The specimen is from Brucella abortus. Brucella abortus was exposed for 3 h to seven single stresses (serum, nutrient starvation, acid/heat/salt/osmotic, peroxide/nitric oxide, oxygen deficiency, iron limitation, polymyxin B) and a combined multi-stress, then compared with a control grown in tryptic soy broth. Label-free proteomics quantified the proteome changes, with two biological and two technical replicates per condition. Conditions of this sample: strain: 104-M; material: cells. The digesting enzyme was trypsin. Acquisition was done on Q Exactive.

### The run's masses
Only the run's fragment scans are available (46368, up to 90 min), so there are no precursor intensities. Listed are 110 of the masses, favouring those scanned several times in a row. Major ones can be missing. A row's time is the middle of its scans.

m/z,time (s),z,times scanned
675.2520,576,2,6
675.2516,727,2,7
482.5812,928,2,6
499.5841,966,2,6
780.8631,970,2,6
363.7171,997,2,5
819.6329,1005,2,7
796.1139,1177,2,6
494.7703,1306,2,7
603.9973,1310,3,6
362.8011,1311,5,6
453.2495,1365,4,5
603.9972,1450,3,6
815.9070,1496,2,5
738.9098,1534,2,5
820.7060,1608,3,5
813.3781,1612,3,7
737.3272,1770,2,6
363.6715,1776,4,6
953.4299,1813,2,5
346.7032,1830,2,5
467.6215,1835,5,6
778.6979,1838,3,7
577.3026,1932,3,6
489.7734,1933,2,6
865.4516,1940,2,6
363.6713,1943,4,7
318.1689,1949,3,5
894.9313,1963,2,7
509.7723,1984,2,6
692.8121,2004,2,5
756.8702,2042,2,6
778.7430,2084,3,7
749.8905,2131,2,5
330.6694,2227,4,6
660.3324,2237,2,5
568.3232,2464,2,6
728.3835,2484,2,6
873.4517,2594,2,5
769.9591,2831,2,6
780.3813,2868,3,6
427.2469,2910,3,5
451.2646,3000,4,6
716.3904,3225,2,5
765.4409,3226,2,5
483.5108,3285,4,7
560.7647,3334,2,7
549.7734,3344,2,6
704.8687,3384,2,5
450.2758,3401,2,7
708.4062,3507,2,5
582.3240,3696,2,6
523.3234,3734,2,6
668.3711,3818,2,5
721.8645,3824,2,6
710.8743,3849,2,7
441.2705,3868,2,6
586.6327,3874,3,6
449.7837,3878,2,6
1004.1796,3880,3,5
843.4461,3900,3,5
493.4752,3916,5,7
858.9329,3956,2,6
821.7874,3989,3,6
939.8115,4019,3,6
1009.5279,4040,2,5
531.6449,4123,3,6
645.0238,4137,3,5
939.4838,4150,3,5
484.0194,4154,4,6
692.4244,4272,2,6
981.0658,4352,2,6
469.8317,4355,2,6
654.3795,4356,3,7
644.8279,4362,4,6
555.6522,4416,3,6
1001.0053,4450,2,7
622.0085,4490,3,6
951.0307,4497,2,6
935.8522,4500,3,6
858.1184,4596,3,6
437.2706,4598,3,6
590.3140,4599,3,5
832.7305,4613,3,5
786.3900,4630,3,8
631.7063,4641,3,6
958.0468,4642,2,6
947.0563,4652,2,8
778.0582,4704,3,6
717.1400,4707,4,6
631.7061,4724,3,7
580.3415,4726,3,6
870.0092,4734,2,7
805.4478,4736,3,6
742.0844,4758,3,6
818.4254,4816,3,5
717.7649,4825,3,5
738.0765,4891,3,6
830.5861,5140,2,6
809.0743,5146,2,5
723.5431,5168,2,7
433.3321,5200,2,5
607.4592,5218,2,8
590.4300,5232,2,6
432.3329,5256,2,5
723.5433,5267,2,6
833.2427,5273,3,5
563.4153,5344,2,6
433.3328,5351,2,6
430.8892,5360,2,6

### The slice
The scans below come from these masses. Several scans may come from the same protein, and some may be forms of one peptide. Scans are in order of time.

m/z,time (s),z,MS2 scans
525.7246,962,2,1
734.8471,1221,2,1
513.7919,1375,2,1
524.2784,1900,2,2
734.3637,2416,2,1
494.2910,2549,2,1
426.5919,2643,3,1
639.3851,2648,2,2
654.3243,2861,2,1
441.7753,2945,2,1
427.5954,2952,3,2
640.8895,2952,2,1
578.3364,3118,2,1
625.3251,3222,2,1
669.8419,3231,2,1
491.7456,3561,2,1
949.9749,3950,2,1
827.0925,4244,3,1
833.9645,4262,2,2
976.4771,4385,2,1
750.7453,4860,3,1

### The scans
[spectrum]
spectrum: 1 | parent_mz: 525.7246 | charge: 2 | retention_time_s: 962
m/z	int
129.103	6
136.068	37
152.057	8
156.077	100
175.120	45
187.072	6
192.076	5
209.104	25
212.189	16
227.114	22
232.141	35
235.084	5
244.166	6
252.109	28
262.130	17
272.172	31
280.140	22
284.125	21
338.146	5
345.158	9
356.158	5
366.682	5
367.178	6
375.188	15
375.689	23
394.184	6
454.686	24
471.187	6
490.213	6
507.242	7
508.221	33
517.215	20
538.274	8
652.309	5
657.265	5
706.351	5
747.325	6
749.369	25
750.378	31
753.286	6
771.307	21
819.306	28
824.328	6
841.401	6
Call: AAHNWDEAH (99%)
Source protein: DNA polymerase I (polA, Q57FP8)
Peak labels: y1 (156.077) | y2 (227.114) | y3 (356.158) | y4 (471.187) | y5 (657.265) | y6 (771.307) | y7²⁺ (454.686) | b3 (280.140) | b4 (394.184) | b7 (824.328) | y2-H2O (209.104) | y3-H2O (338.146) | b3-H2O (262.130) | parent-NH3²⁺ (517.215)

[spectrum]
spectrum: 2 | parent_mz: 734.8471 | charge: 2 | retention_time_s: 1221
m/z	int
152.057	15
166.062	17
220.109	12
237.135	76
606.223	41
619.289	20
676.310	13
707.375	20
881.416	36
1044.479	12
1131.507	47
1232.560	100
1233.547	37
Call: VHTSYAMASTSTGR (90%)
Source protein: DNA polymerase I (polA, Q57FP8)
Peak labels: y9 (881.416) | y10 (1044.479) | y11 (1131.507) | y12 (1232.560) | b2 (237.135) | y13-H2O²⁺ (676.310)

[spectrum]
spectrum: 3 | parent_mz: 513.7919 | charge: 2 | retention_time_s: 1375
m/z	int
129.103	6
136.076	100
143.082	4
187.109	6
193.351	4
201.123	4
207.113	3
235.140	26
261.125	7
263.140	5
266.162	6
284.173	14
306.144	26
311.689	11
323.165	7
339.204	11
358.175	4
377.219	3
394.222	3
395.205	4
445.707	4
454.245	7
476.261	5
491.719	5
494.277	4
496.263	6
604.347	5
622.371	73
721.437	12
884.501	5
Call: AAYVPLQHK (99%)
Source protein: DNA polymerase I (polA, Q57FP8)
Peak labels: y2 (284.173) | y5 (622.371) | y5²⁺ (311.689) | y6 (721.437) | y7 (884.501) | b2 (143.082) | b3 (306.144) | y1-H2O (129.103) | y2-H2O (266.162) | y3-H2O (394.222) | y3-NH3 (395.205) | internal-YV (263.140) | internal-PLQ (339.204) | internal-PLQH (476.261) | immonium Y (136.076)

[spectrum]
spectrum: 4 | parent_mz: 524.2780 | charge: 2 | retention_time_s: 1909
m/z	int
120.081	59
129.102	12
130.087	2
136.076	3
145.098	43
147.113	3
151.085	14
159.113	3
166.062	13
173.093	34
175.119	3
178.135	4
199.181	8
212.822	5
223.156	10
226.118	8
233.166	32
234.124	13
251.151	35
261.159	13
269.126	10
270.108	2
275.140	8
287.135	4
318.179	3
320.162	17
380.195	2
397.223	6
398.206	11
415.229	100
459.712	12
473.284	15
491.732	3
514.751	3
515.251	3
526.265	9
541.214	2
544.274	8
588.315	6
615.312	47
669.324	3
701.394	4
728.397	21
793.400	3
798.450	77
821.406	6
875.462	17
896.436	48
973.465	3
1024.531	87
Call: TAFIAEPGNK (99%)
Source protein: DNA polymerase I (polA, Q57FP8)
Peak labels: y1 (147.113) | y2 (261.159) | y3 (318.179) | y4 (415.229) | y5 (544.274) | y6 (615.312) | y7 (728.397) | y8 (875.462) | b2 (173.093) | b3 (320.162) | y1-H2O (129.102) | y1-NH3 (130.087) | y4-H2O (397.223) | y4-NH3 (398.206) | y5-H2O (526.265) | a2 (145.098) | internal-PGN (269.126) | immonium F (120.081)
Another precursor seems to contribute: LHPIDGALGR, 2+, precursor 524.80. Ions: y1 (175.119) | b2 (251.151) | y5 (473.284) | y6 (588.315) | y7 (701.394) | y8 (798.450)

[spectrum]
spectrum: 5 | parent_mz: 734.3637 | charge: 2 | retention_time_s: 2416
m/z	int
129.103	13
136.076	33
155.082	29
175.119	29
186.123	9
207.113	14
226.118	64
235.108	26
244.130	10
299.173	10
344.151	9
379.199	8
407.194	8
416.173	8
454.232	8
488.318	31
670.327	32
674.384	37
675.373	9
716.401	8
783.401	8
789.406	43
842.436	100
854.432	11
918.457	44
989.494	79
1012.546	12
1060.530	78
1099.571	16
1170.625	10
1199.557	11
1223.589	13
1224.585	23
Call: ATAYAAEDADVTLR selected as M+1 (99%)
Source protein: DNA polymerase I (polA, Q57FP8)
Peak labels: y1 (175.119) | y4 (488.318) | y6 (674.384) | y7 (789.406) | y8 (918.457) | y9 (989.494) | y10 (1060.530) | y11 (1223.589) | b3 (244.130) | b4 (407.194) | b2-H2O (155.082) | b3-H2O (226.118) | a4 (379.199) | internal-AY-CO (207.113) | internal-AY (235.108) | immonium Y (136.076) | y11 M+1 (1224.585)

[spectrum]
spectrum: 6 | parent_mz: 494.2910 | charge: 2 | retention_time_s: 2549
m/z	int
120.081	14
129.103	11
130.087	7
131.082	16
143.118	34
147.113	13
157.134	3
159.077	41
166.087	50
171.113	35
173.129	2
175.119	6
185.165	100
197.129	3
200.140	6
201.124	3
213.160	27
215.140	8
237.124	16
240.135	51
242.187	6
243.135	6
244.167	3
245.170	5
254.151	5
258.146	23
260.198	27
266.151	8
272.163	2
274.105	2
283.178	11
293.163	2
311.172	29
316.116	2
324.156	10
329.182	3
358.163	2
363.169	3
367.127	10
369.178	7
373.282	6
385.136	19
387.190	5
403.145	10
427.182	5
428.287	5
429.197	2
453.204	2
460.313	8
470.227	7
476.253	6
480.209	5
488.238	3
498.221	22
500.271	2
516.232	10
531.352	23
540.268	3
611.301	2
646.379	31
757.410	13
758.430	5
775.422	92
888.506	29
Call: VLEDASILK (99%)
Source protein: DNA polymerase I (polA, Q57FP8)
Peak labels: y1 (147.113) | y2 (260.198) | y3 (373.282) | y4 (460.313) | y5 (531.352) | y6 (646.379) | y7 (775.422) | y8 (888.506) | b2 (213.160) | y1-H2O (129.103) | y1-NH3 (130.087) | y2-H2O (242.187) | y7-H2O (757.410) | a2 (185.165) | internal-AS-CO (131.082) | internal-AS (159.077) | internal-SI-CO (173.129) | internal-SI (201.124) | internal-LE-CO (215.140) | internal-LE (243.135) | internal-ASI-H2O (254.151) | internal-ASI (272.163) | internal-DAS (274.105) | internal-EDA (316.116) | internal-LED (358.163) | internal-DASI (387.190) | internal-EDAS (403.145) | internal-LEDA (429.197)

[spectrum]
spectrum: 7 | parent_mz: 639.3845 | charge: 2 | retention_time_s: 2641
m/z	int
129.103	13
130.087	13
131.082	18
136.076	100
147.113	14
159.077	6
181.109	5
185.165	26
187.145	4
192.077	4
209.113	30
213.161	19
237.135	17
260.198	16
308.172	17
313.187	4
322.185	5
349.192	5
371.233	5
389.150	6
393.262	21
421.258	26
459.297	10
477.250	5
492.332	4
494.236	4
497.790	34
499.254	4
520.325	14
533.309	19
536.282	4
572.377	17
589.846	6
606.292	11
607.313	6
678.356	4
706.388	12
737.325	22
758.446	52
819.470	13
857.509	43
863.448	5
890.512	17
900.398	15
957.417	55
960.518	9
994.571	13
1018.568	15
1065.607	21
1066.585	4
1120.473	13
Call: VLAHVADIAQLK (99%)
Source protein: DNA polymerase I (polA, Q57FP8)
Peak labels: y1 (147.113) | y2 (260.198) | y4 (459.297) | y5 (572.377) | y7 (758.446) | y8 (857.509) | y9 (994.571) | y9²⁺ (497.790) | y10 (1065.607) | y10²⁺ (533.309) | y11²⁺ (589.846) | b2 (213.161) | b4 (421.258) | b5 (520.325) | b7 (706.388) | b8 (819.470) | b9 (890.512) | b10 (1018.568) | y1-H2O (129.103) | y1-NH3 (130.087) | y3-NH3 (371.233) | a2 (185.165) | a4 (393.262) | a5 (492.332) | internal-HV (237.135) | internal-AHV (308.172) | internal-IAQ (313.187)

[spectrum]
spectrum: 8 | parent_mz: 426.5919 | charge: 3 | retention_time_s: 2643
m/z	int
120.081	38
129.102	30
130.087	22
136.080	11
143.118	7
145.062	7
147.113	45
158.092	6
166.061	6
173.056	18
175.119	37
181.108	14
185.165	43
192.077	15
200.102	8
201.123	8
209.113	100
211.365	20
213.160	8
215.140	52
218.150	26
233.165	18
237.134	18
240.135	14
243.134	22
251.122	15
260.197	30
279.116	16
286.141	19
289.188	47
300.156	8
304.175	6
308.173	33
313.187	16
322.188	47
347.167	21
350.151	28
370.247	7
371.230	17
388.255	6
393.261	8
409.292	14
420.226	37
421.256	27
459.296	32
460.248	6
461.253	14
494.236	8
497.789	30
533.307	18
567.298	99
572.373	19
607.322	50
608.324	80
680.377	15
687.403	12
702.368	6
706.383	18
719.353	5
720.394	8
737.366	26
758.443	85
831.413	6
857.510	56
The same neutral mass as scan 7, in a different charge state and at about the same time. The peaks in common include scan 7's y1, y2, y4, y5, y7, y8, y9²⁺ and y10²⁺.
Call: VLAHVADIAQLK (99%)
Source protein: DNA polymerase I (polA, Q57FP8)
Peak labels: y1 (147.113) | y2 (260.197) | y3 (388.255) | y4 (459.296) | y5 (572.373) | y6 (687.403) | y7 (758.443) | y8 (857.510) | y9²⁺ (497.789) | y10²⁺ (533.307) | b2 (213.160) | b4 (421.256) | b7 (706.383) | y1-H2O (129.102) | y1-NH3 (130.087) | y3-H2O (370.247) | y3-NH3 (371.230) | a2 (185.165) | a4 (393.261) | internal-ADI (300.156) | internal-AHV (308.173) | internal-IAQ (313.187) | internal-LAH (322.188)
Another precursor seems to contribute: DGLFMAAK, 2+, precursor 426.72. Ions: b2 (173.056) | y2 (218.150) | b3 (286.141) | y3 (289.188) | y4 (420.226) | y5 (567.298) | y6 (680.377)

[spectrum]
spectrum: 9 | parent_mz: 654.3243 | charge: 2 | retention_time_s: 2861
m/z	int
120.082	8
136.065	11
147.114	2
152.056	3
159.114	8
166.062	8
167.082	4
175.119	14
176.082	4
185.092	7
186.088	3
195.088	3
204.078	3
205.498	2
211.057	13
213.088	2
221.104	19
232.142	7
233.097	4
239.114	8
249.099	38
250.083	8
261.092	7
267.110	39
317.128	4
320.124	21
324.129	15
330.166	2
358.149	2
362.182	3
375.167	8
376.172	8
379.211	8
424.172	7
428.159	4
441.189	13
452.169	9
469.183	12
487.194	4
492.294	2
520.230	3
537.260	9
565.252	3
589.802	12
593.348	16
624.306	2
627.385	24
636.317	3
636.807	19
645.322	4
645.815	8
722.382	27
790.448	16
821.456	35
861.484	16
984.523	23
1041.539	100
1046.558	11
Call: EHGYVETIFGR (99%)
Source protein: DNA polymerase I (polA, Q57FP8)
Peak labels: y1 (175.119) | y2 (232.142) | y3 (379.211) | y4 (492.294) | y5 (593.348) | y6 (722.382) | y7 (821.456) | y8 (984.523) | y9 (1041.539) | y10²⁺ (589.802) | b2 (267.110) | b3 (324.129) | b4 (487.194) | y3-NH3 (362.182) | b2-H2O (249.099) | b4-H2O (469.183) | a2 (239.114) | parent-H2O²⁺ (645.322) | parent-NH3²⁺ (645.815) | internal-HG (195.088) | internal-VET (330.166) | internal-HGY (358.149) | immonium F (120.082)
Another precursor seems to contribute: EMGQAYPELIR, 2+, precursor 653.83. Ions: b2 (261.092) | y5 (627.385) | y6 (790.448) | y7 (861.484) | y9 (1046.558)

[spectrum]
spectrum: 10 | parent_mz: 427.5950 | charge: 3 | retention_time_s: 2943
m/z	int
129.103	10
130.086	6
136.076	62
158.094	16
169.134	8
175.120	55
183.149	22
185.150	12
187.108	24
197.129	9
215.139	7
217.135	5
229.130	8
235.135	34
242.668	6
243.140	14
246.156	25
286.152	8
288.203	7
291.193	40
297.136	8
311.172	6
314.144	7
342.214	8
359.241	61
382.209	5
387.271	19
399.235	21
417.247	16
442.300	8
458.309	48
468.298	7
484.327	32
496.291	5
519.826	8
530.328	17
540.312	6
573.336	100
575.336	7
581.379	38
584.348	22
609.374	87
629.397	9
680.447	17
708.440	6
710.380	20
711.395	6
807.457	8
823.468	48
Call: LERPLVDVLAR (99%)
Source protein: DNA polymerase I (polA, Q57FP8)
Peak labels: y1 (175.120) | y2 (246.156) | y3 (359.241) | y4 (458.309) | y5 (573.336) | y9²⁺ (519.826) | y10²⁺ (584.348) | b3 (399.235) | b4 (496.291) | b5 (609.374) | b6 (708.440) | b7 (823.468) | y1-NH3 (158.094) | y2-NH3 (229.130) | y3-NH3 (342.214) | y10-H2O²⁺ (575.336) | b3-NH3 (382.209) | a2 (215.139) | a5 (581.379) | a6 (680.447) | internal-ER (286.152)

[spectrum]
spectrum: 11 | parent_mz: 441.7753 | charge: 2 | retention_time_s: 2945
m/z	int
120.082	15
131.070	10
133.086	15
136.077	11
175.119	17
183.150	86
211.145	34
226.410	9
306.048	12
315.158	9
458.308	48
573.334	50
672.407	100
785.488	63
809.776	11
Compared with scan 10, the neutral mass is about 398.23 Da lighter. Recurring here: scan 10's y1, y4 and y5. Shifted by that mass: scan 10's b5 to 211.145 (b2 here).
Call: PLVDVLAR (99%)
Source protein: DNA polymerase I (polA, Q57FP8)
Peak labels: y1 (175.119) | y4 (458.308) | y5 (573.334) | y6 (672.407) | y7 (785.488) | b2 (211.145) | a2 (183.150)

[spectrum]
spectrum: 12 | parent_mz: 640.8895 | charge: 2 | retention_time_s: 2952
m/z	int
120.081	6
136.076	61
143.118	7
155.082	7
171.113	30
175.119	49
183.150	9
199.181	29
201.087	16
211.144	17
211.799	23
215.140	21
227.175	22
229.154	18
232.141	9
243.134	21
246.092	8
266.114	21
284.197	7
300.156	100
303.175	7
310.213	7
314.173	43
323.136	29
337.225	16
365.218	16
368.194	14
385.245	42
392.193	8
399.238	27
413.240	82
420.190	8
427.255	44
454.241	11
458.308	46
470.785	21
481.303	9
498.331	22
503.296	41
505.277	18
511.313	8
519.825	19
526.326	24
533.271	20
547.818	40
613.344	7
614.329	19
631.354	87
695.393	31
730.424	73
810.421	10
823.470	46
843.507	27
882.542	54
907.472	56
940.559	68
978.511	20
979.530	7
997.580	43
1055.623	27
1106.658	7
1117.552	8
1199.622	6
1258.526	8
The same neutral mass as scan 10, at another charge and at about the same time. Shared peaks include that scan's b3, b7, y1, y4 and y9²⁺.
Call: LERPLVDVLAR (90%)
Source protein: DNA polymerase I (polA, Q57FP8)
Peak labels: y1 (175.119) | y4 (458.308) | y8 (882.542) | y9²⁺ (519.825) | b2 (243.134) | b3 (399.238) | b7 (823.470) | b10 (1106.658) | y9-NH3²⁺ (511.313) | a2 (215.140)
Another precursor seems to contribute: EGPGPLVQSLAGR, 2+, precursor 640.85. Ions: y2 (232.141) | y5 (503.296) | y6 (631.354) | y7 (730.424) | y8 (843.507) | y9 (940.559) | y10 (997.580)

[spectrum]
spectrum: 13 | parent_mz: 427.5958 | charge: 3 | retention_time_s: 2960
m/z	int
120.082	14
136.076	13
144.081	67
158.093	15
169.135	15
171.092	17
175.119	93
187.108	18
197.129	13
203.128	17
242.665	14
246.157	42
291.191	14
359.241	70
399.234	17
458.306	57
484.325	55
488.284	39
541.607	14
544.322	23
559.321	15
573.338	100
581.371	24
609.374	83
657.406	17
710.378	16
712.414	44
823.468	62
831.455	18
The same neutral mass as scan 12, in a different charge state and at about the same time. Shared peaks include that scan's b3, b7, y1 and y4.
Call: LERPLVDVLAR (99%)
Source protein: DNA polymerase I (polA, Q57FP8)
Peak labels: y1 (175.119) | y2 (246.157) | y3 (359.241) | y4 (458.306) | y5 (573.338) | b3 (399.234) | b5 (609.374) | b7 (823.468) | y1-NH3 (158.093)

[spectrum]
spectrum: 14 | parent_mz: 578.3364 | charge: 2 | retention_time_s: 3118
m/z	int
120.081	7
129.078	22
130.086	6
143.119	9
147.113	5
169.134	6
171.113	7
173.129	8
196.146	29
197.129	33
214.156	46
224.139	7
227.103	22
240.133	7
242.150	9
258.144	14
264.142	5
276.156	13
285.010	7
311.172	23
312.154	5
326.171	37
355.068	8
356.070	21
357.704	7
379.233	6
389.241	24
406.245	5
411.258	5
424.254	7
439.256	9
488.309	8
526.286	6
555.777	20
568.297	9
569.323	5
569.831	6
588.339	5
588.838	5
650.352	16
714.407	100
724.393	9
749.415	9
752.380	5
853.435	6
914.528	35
Call: QISIPEVIEK (99%)
Source protein: DNA polymerase I (polA, Q57FP8)
Peak labels: y1 (147.113) | y2 (276.156) | y3 (389.241) | y4 (488.309) | y6 (714.407) | y6²⁺ (357.704) | y8 (914.528) | b2 (242.150) | y1-NH3 (130.086) | y2-H2O (258.144) | b2-H2O (224.139) | b3-H2O (311.172) | b3-NH3 (312.154) | b4-H2O (424.254) | b6-H2O (650.352) | b7-H2O (749.415) | a2 (214.156) | internal-PE (227.103) | internal-PEV (326.171) | internal-ISIP (411.258) | internal-IPEV (439.256) | internal-PEVIE (568.297)

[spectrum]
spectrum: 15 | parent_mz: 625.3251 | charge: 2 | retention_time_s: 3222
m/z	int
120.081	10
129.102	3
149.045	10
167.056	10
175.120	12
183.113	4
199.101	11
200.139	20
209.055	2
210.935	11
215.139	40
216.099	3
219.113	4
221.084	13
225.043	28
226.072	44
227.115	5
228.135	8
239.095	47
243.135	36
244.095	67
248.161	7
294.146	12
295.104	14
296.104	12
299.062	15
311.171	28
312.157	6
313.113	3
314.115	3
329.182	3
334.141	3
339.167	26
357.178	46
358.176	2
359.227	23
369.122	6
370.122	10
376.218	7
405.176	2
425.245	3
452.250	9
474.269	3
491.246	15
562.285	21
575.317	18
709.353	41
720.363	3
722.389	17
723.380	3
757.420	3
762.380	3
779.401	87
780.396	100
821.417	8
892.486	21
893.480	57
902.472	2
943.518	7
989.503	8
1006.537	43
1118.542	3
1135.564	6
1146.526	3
Call: ENILAFADQTK (99%)
Source protein: DNA polymerase I (polA, Q57FP8)
Peak labels: y2 (248.161) | y3 (376.218) | y4 (491.246) | y5 (562.285) | y6 (709.353) | y7 (780.396) | y8 (893.480) | y9 (1006.537) | b2 (244.095) | b3 (357.178) | y1-H2O (129.102) | y7-H2O (762.380) | b3-H2O (339.167) | b4-H2O (452.250) | a2 (216.099) | a3 (329.182) | internal-NI-CO (200.139) | internal-AF (219.113) | internal-NI (228.135) | internal-FAD (334.141) | internal-AFAD (405.176) | immonium F (120.081)

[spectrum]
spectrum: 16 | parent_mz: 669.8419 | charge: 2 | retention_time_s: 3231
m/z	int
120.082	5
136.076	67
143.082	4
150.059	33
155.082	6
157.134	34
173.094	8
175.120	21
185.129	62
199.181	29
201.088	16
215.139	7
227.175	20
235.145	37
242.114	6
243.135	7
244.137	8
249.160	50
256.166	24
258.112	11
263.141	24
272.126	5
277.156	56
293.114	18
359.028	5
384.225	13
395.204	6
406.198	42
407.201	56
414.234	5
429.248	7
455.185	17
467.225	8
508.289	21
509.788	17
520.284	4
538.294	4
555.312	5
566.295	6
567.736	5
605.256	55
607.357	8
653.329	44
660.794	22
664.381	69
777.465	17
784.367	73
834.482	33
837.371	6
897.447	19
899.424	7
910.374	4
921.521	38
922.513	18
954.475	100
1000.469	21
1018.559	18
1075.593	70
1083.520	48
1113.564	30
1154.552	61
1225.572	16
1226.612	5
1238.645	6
Call: LAAEGLMSVYER (99%)
Source protein: DNA polymerase I (polA, Q57FP8)
Peak labels: y1 (175.120) | y3 (467.225) | y4 (566.295) | y5 (653.329) | y6 (784.367) | y7 (897.447) | y8 (954.475) | y9 (1083.520) | y10 (1154.552) | y11 (1225.572) | b2 (185.129) | b3 (256.166) | b6 (555.312) | a2 (157.134) | internal-AAE (272.126) | immonium Y (136.076)
Another precursor seems to contribute: VYGPSGIGVLYGR, 2+, precursor 669.37. Ions: b2 (263.141) | y3 (395.204) | y4 (508.289) | y5 (607.357) | y6 (664.381) | y7 (777.465) | y8 (834.482) | y9 (921.521) | y11 (1075.593)

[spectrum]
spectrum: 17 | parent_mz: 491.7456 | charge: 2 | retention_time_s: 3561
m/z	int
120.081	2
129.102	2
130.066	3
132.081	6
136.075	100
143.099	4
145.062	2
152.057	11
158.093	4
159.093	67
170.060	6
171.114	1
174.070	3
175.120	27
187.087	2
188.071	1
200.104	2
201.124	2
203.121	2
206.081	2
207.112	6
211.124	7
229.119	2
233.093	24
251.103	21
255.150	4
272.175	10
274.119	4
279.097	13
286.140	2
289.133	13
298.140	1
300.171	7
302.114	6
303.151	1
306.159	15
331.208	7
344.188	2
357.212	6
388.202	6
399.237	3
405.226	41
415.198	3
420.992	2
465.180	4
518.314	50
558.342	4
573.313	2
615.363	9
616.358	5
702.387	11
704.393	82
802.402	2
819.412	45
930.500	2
Call: YDWLVMR (99%)
Source protein: DNA polymerase I (polA, Q57FP8)
Peak labels: y1 (175.120) | y2 (306.159) | y3 (405.226) | y4 (518.314) | y5 (704.393) | y6 (819.412) | b2 (279.097) | b3 (465.180) | y1-NH3 (158.093) | y2-NH3 (289.133) | y3-NH3 (388.202) | y5-NH3²⁺ (344.188) | y6-NH3 (802.402) | a2 (251.103) | internal-WL-CO (272.175) | internal-DW-CO (274.119) | internal-WL (300.171) | internal-DW (302.114) | internal-WLV (399.237) | internal-DWL (415.198) | immonium Y (136.075) | immonium W (159.093)
Another precursor seems to contribute: AAGLDIDLSGGGLGVR, 3+, precursor 490.94. Ions: b3 (200.104) | y3 (331.208) | y8 (702.387) | y10 (930.500)

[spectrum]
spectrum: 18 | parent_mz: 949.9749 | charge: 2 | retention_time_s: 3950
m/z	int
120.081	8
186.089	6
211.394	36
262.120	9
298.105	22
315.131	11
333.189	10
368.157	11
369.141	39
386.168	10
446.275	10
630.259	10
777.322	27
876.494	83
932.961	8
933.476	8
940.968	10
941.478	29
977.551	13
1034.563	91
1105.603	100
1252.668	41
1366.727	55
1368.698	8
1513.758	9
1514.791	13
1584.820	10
Call: QGEAFNFAGTPSFVIGTR (99%)
Source protein: Twin-arginine translocation signal domain protein (BruAb1_0392, Q57EZ4)
Peak labels: y3 (333.189) | y4 (446.275) | y8 (876.494) | y9 (977.551) | y10 (1034.563) | y11 (1105.603) | y12 (1252.668) | y13 (1366.727) | y15 (1584.820) | b2 (186.089) | b3 (315.131) | b4 (386.168) | b3-NH3 (298.105) | b4-H2O (368.157) | b4-NH3 (369.141) | b6-NH3 (630.259) | b7-NH3 (777.322) | parent-H2O²⁺ (940.968) | internal-FN (262.120) | immonium F (120.081)

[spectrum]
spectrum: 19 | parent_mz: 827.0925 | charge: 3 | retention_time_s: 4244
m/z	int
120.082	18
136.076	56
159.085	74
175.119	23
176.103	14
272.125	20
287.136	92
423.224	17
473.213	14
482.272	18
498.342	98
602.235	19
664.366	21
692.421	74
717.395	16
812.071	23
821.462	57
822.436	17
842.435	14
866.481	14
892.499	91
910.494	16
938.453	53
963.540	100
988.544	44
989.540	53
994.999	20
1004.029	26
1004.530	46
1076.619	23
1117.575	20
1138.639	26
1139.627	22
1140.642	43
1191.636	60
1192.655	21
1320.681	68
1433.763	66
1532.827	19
Call: TGQWSTSAQVLEDLAAEGHPLLR (99%)
Source protein: DNA polymerase I (polA, Q57FP8)
Peak labels: y1 (175.119) | y4 (498.342) | y6 (692.421) | y7 (821.462) | y8 (892.499) | y9 (963.540) | y9²⁺ (482.272) | y10 (1076.619) | y11 (1191.636) | y12 (1320.681) | y13 (1433.763) | y13²⁺ (717.395) | y14 (1532.827) | y16²⁺ (866.481) | y19²⁺ (1004.029) | b3 (287.136) | b4 (473.213) | y15-NH3²⁺ (822.436) | y19²⁺ M+1 (1004.530)
Another precursor seems to contribute: VGDIALSSVGAYQVEGPGIQLFEK, 3+, precursor 826.44. Ions: b3 (272.125) | y3 (423.224) | y5 (664.366) | y9 (988.544)

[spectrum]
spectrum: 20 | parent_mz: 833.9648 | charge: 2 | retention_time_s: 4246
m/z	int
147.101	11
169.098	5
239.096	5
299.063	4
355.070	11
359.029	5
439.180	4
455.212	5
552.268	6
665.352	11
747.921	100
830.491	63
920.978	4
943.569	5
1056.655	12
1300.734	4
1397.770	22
Call: TAPPEDLIPQFGLIR (90%)
Source protein: DNA polymerase I (polA, Q57FP8)
Peak labels: y7 (830.491) | y8 (943.569) | y9 (1056.655) | y11 (1300.734) | y12 (1397.770) | y13²⁺ (747.921) | internal-AP (169.098) | internal-PPED (439.180) | internal-PEDL (455.212) | internal-PPEDL (552.268) | internal-PPEDLI (665.352)

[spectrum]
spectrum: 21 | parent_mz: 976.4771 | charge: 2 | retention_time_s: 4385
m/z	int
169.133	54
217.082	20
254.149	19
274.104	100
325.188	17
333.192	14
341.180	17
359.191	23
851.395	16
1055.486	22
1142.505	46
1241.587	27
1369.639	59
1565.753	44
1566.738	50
Call: TDGLPVGAVSGFC[+57.0215]NMLWK (99%)
Source protein: DNA polymerase I (polA, Q57FP8)
Peak labels: y2 (333.192) | y6 (851.395) | y8 (1055.486) | y9 (1142.505) | y10 (1241.587) | y12 (1369.639) | y14 (1565.753) | b2 (217.082) | b3 (274.104) | internal-PVG (254.149) | internal-PVGA (325.188)

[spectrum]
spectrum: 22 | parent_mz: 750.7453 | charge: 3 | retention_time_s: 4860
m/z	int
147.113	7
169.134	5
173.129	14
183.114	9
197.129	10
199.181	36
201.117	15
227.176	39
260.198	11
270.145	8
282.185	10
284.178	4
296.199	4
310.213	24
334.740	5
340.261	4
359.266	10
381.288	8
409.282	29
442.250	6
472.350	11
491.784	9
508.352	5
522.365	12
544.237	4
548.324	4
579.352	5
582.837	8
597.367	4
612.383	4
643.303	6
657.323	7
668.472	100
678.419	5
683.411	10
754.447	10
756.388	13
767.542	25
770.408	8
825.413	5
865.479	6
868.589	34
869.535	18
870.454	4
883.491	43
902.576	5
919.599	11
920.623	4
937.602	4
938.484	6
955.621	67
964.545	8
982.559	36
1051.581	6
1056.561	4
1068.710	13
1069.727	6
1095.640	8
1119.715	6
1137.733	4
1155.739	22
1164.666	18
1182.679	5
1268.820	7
Call: not identified
A peptide near this m/z would explain some peaks: LLLGSQAAEVLSLSTVPVLVIK, 3+, precursor 750.80. Ions: y1 (147.113) | b2 (227.176) | y2 (260.198) | b3 (340.261) | y3 (359.266) | y4 (472.350) | y6 (668.472) | b7 (683.411) | b8 (754.447) | y7 (767.542) | y8 (868.589) | b9 (883.491) | y9 (955.621) | b10 (982.559) | y10 (1068.710) | b11 (1095.640) | y11 (1155.739) | b12 (1182.679) | y12 (1268.820)

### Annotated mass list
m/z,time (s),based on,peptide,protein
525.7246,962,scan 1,AAHNWDEAH,polA
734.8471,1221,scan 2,VHTSYAMASTSTGR,polA
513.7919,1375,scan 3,AAYVPLQHK,polA
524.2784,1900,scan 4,TAFIAEPGNK,polA
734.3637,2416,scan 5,ATAYAAEDADVTLR selected as M+1,polA
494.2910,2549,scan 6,VLEDASILK,polA
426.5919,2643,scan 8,VLAHVADIAQLK,polA
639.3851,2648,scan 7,VLAHVADIAQLK,polA
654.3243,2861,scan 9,EHGYVETIFGR,polA
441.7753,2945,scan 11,PLVDVLAR,polA
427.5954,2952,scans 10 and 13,LERPLVDVLAR,polA
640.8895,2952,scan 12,LERPLVDVLAR,polA
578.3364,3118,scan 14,QISIPEVIEK,polA
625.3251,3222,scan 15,ENILAFADQTK,polA
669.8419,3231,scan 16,LAAEGLMSVYER,polA
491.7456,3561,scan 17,YDWLVMR,polA
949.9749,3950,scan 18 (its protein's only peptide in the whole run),QGEAFNFAGTPSFVIGTR,Twin-arginine translocation signal domain protein (Q57EZ4) (rests on one peptide)
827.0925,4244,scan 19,TGQWSTSAQVLEDLAAEGHPLLR,polA
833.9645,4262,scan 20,TAPPEDLIPQFGLIR,polA
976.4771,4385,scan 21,TDGLPVGAVSGFC[+57.0215]NMLWK,polA
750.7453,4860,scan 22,unknown,-

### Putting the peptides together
- Scans 1, 2, 3, 4, 5, 6, 7, 8, 9, 10, 11, 12, 13, 14, 15, 16, 17, 19, 20 and 21: 17 peptides of DNA polymerase I (polA, Q57FP8). These scans cover residues 30-47, 88-102, 165-174, 234-244, 419-427, 455-463, 470-476, 540-553, 562-584, 649-671, 701-714, 737-746, 759-770, 857-867 and 970-978 of its 978 residues.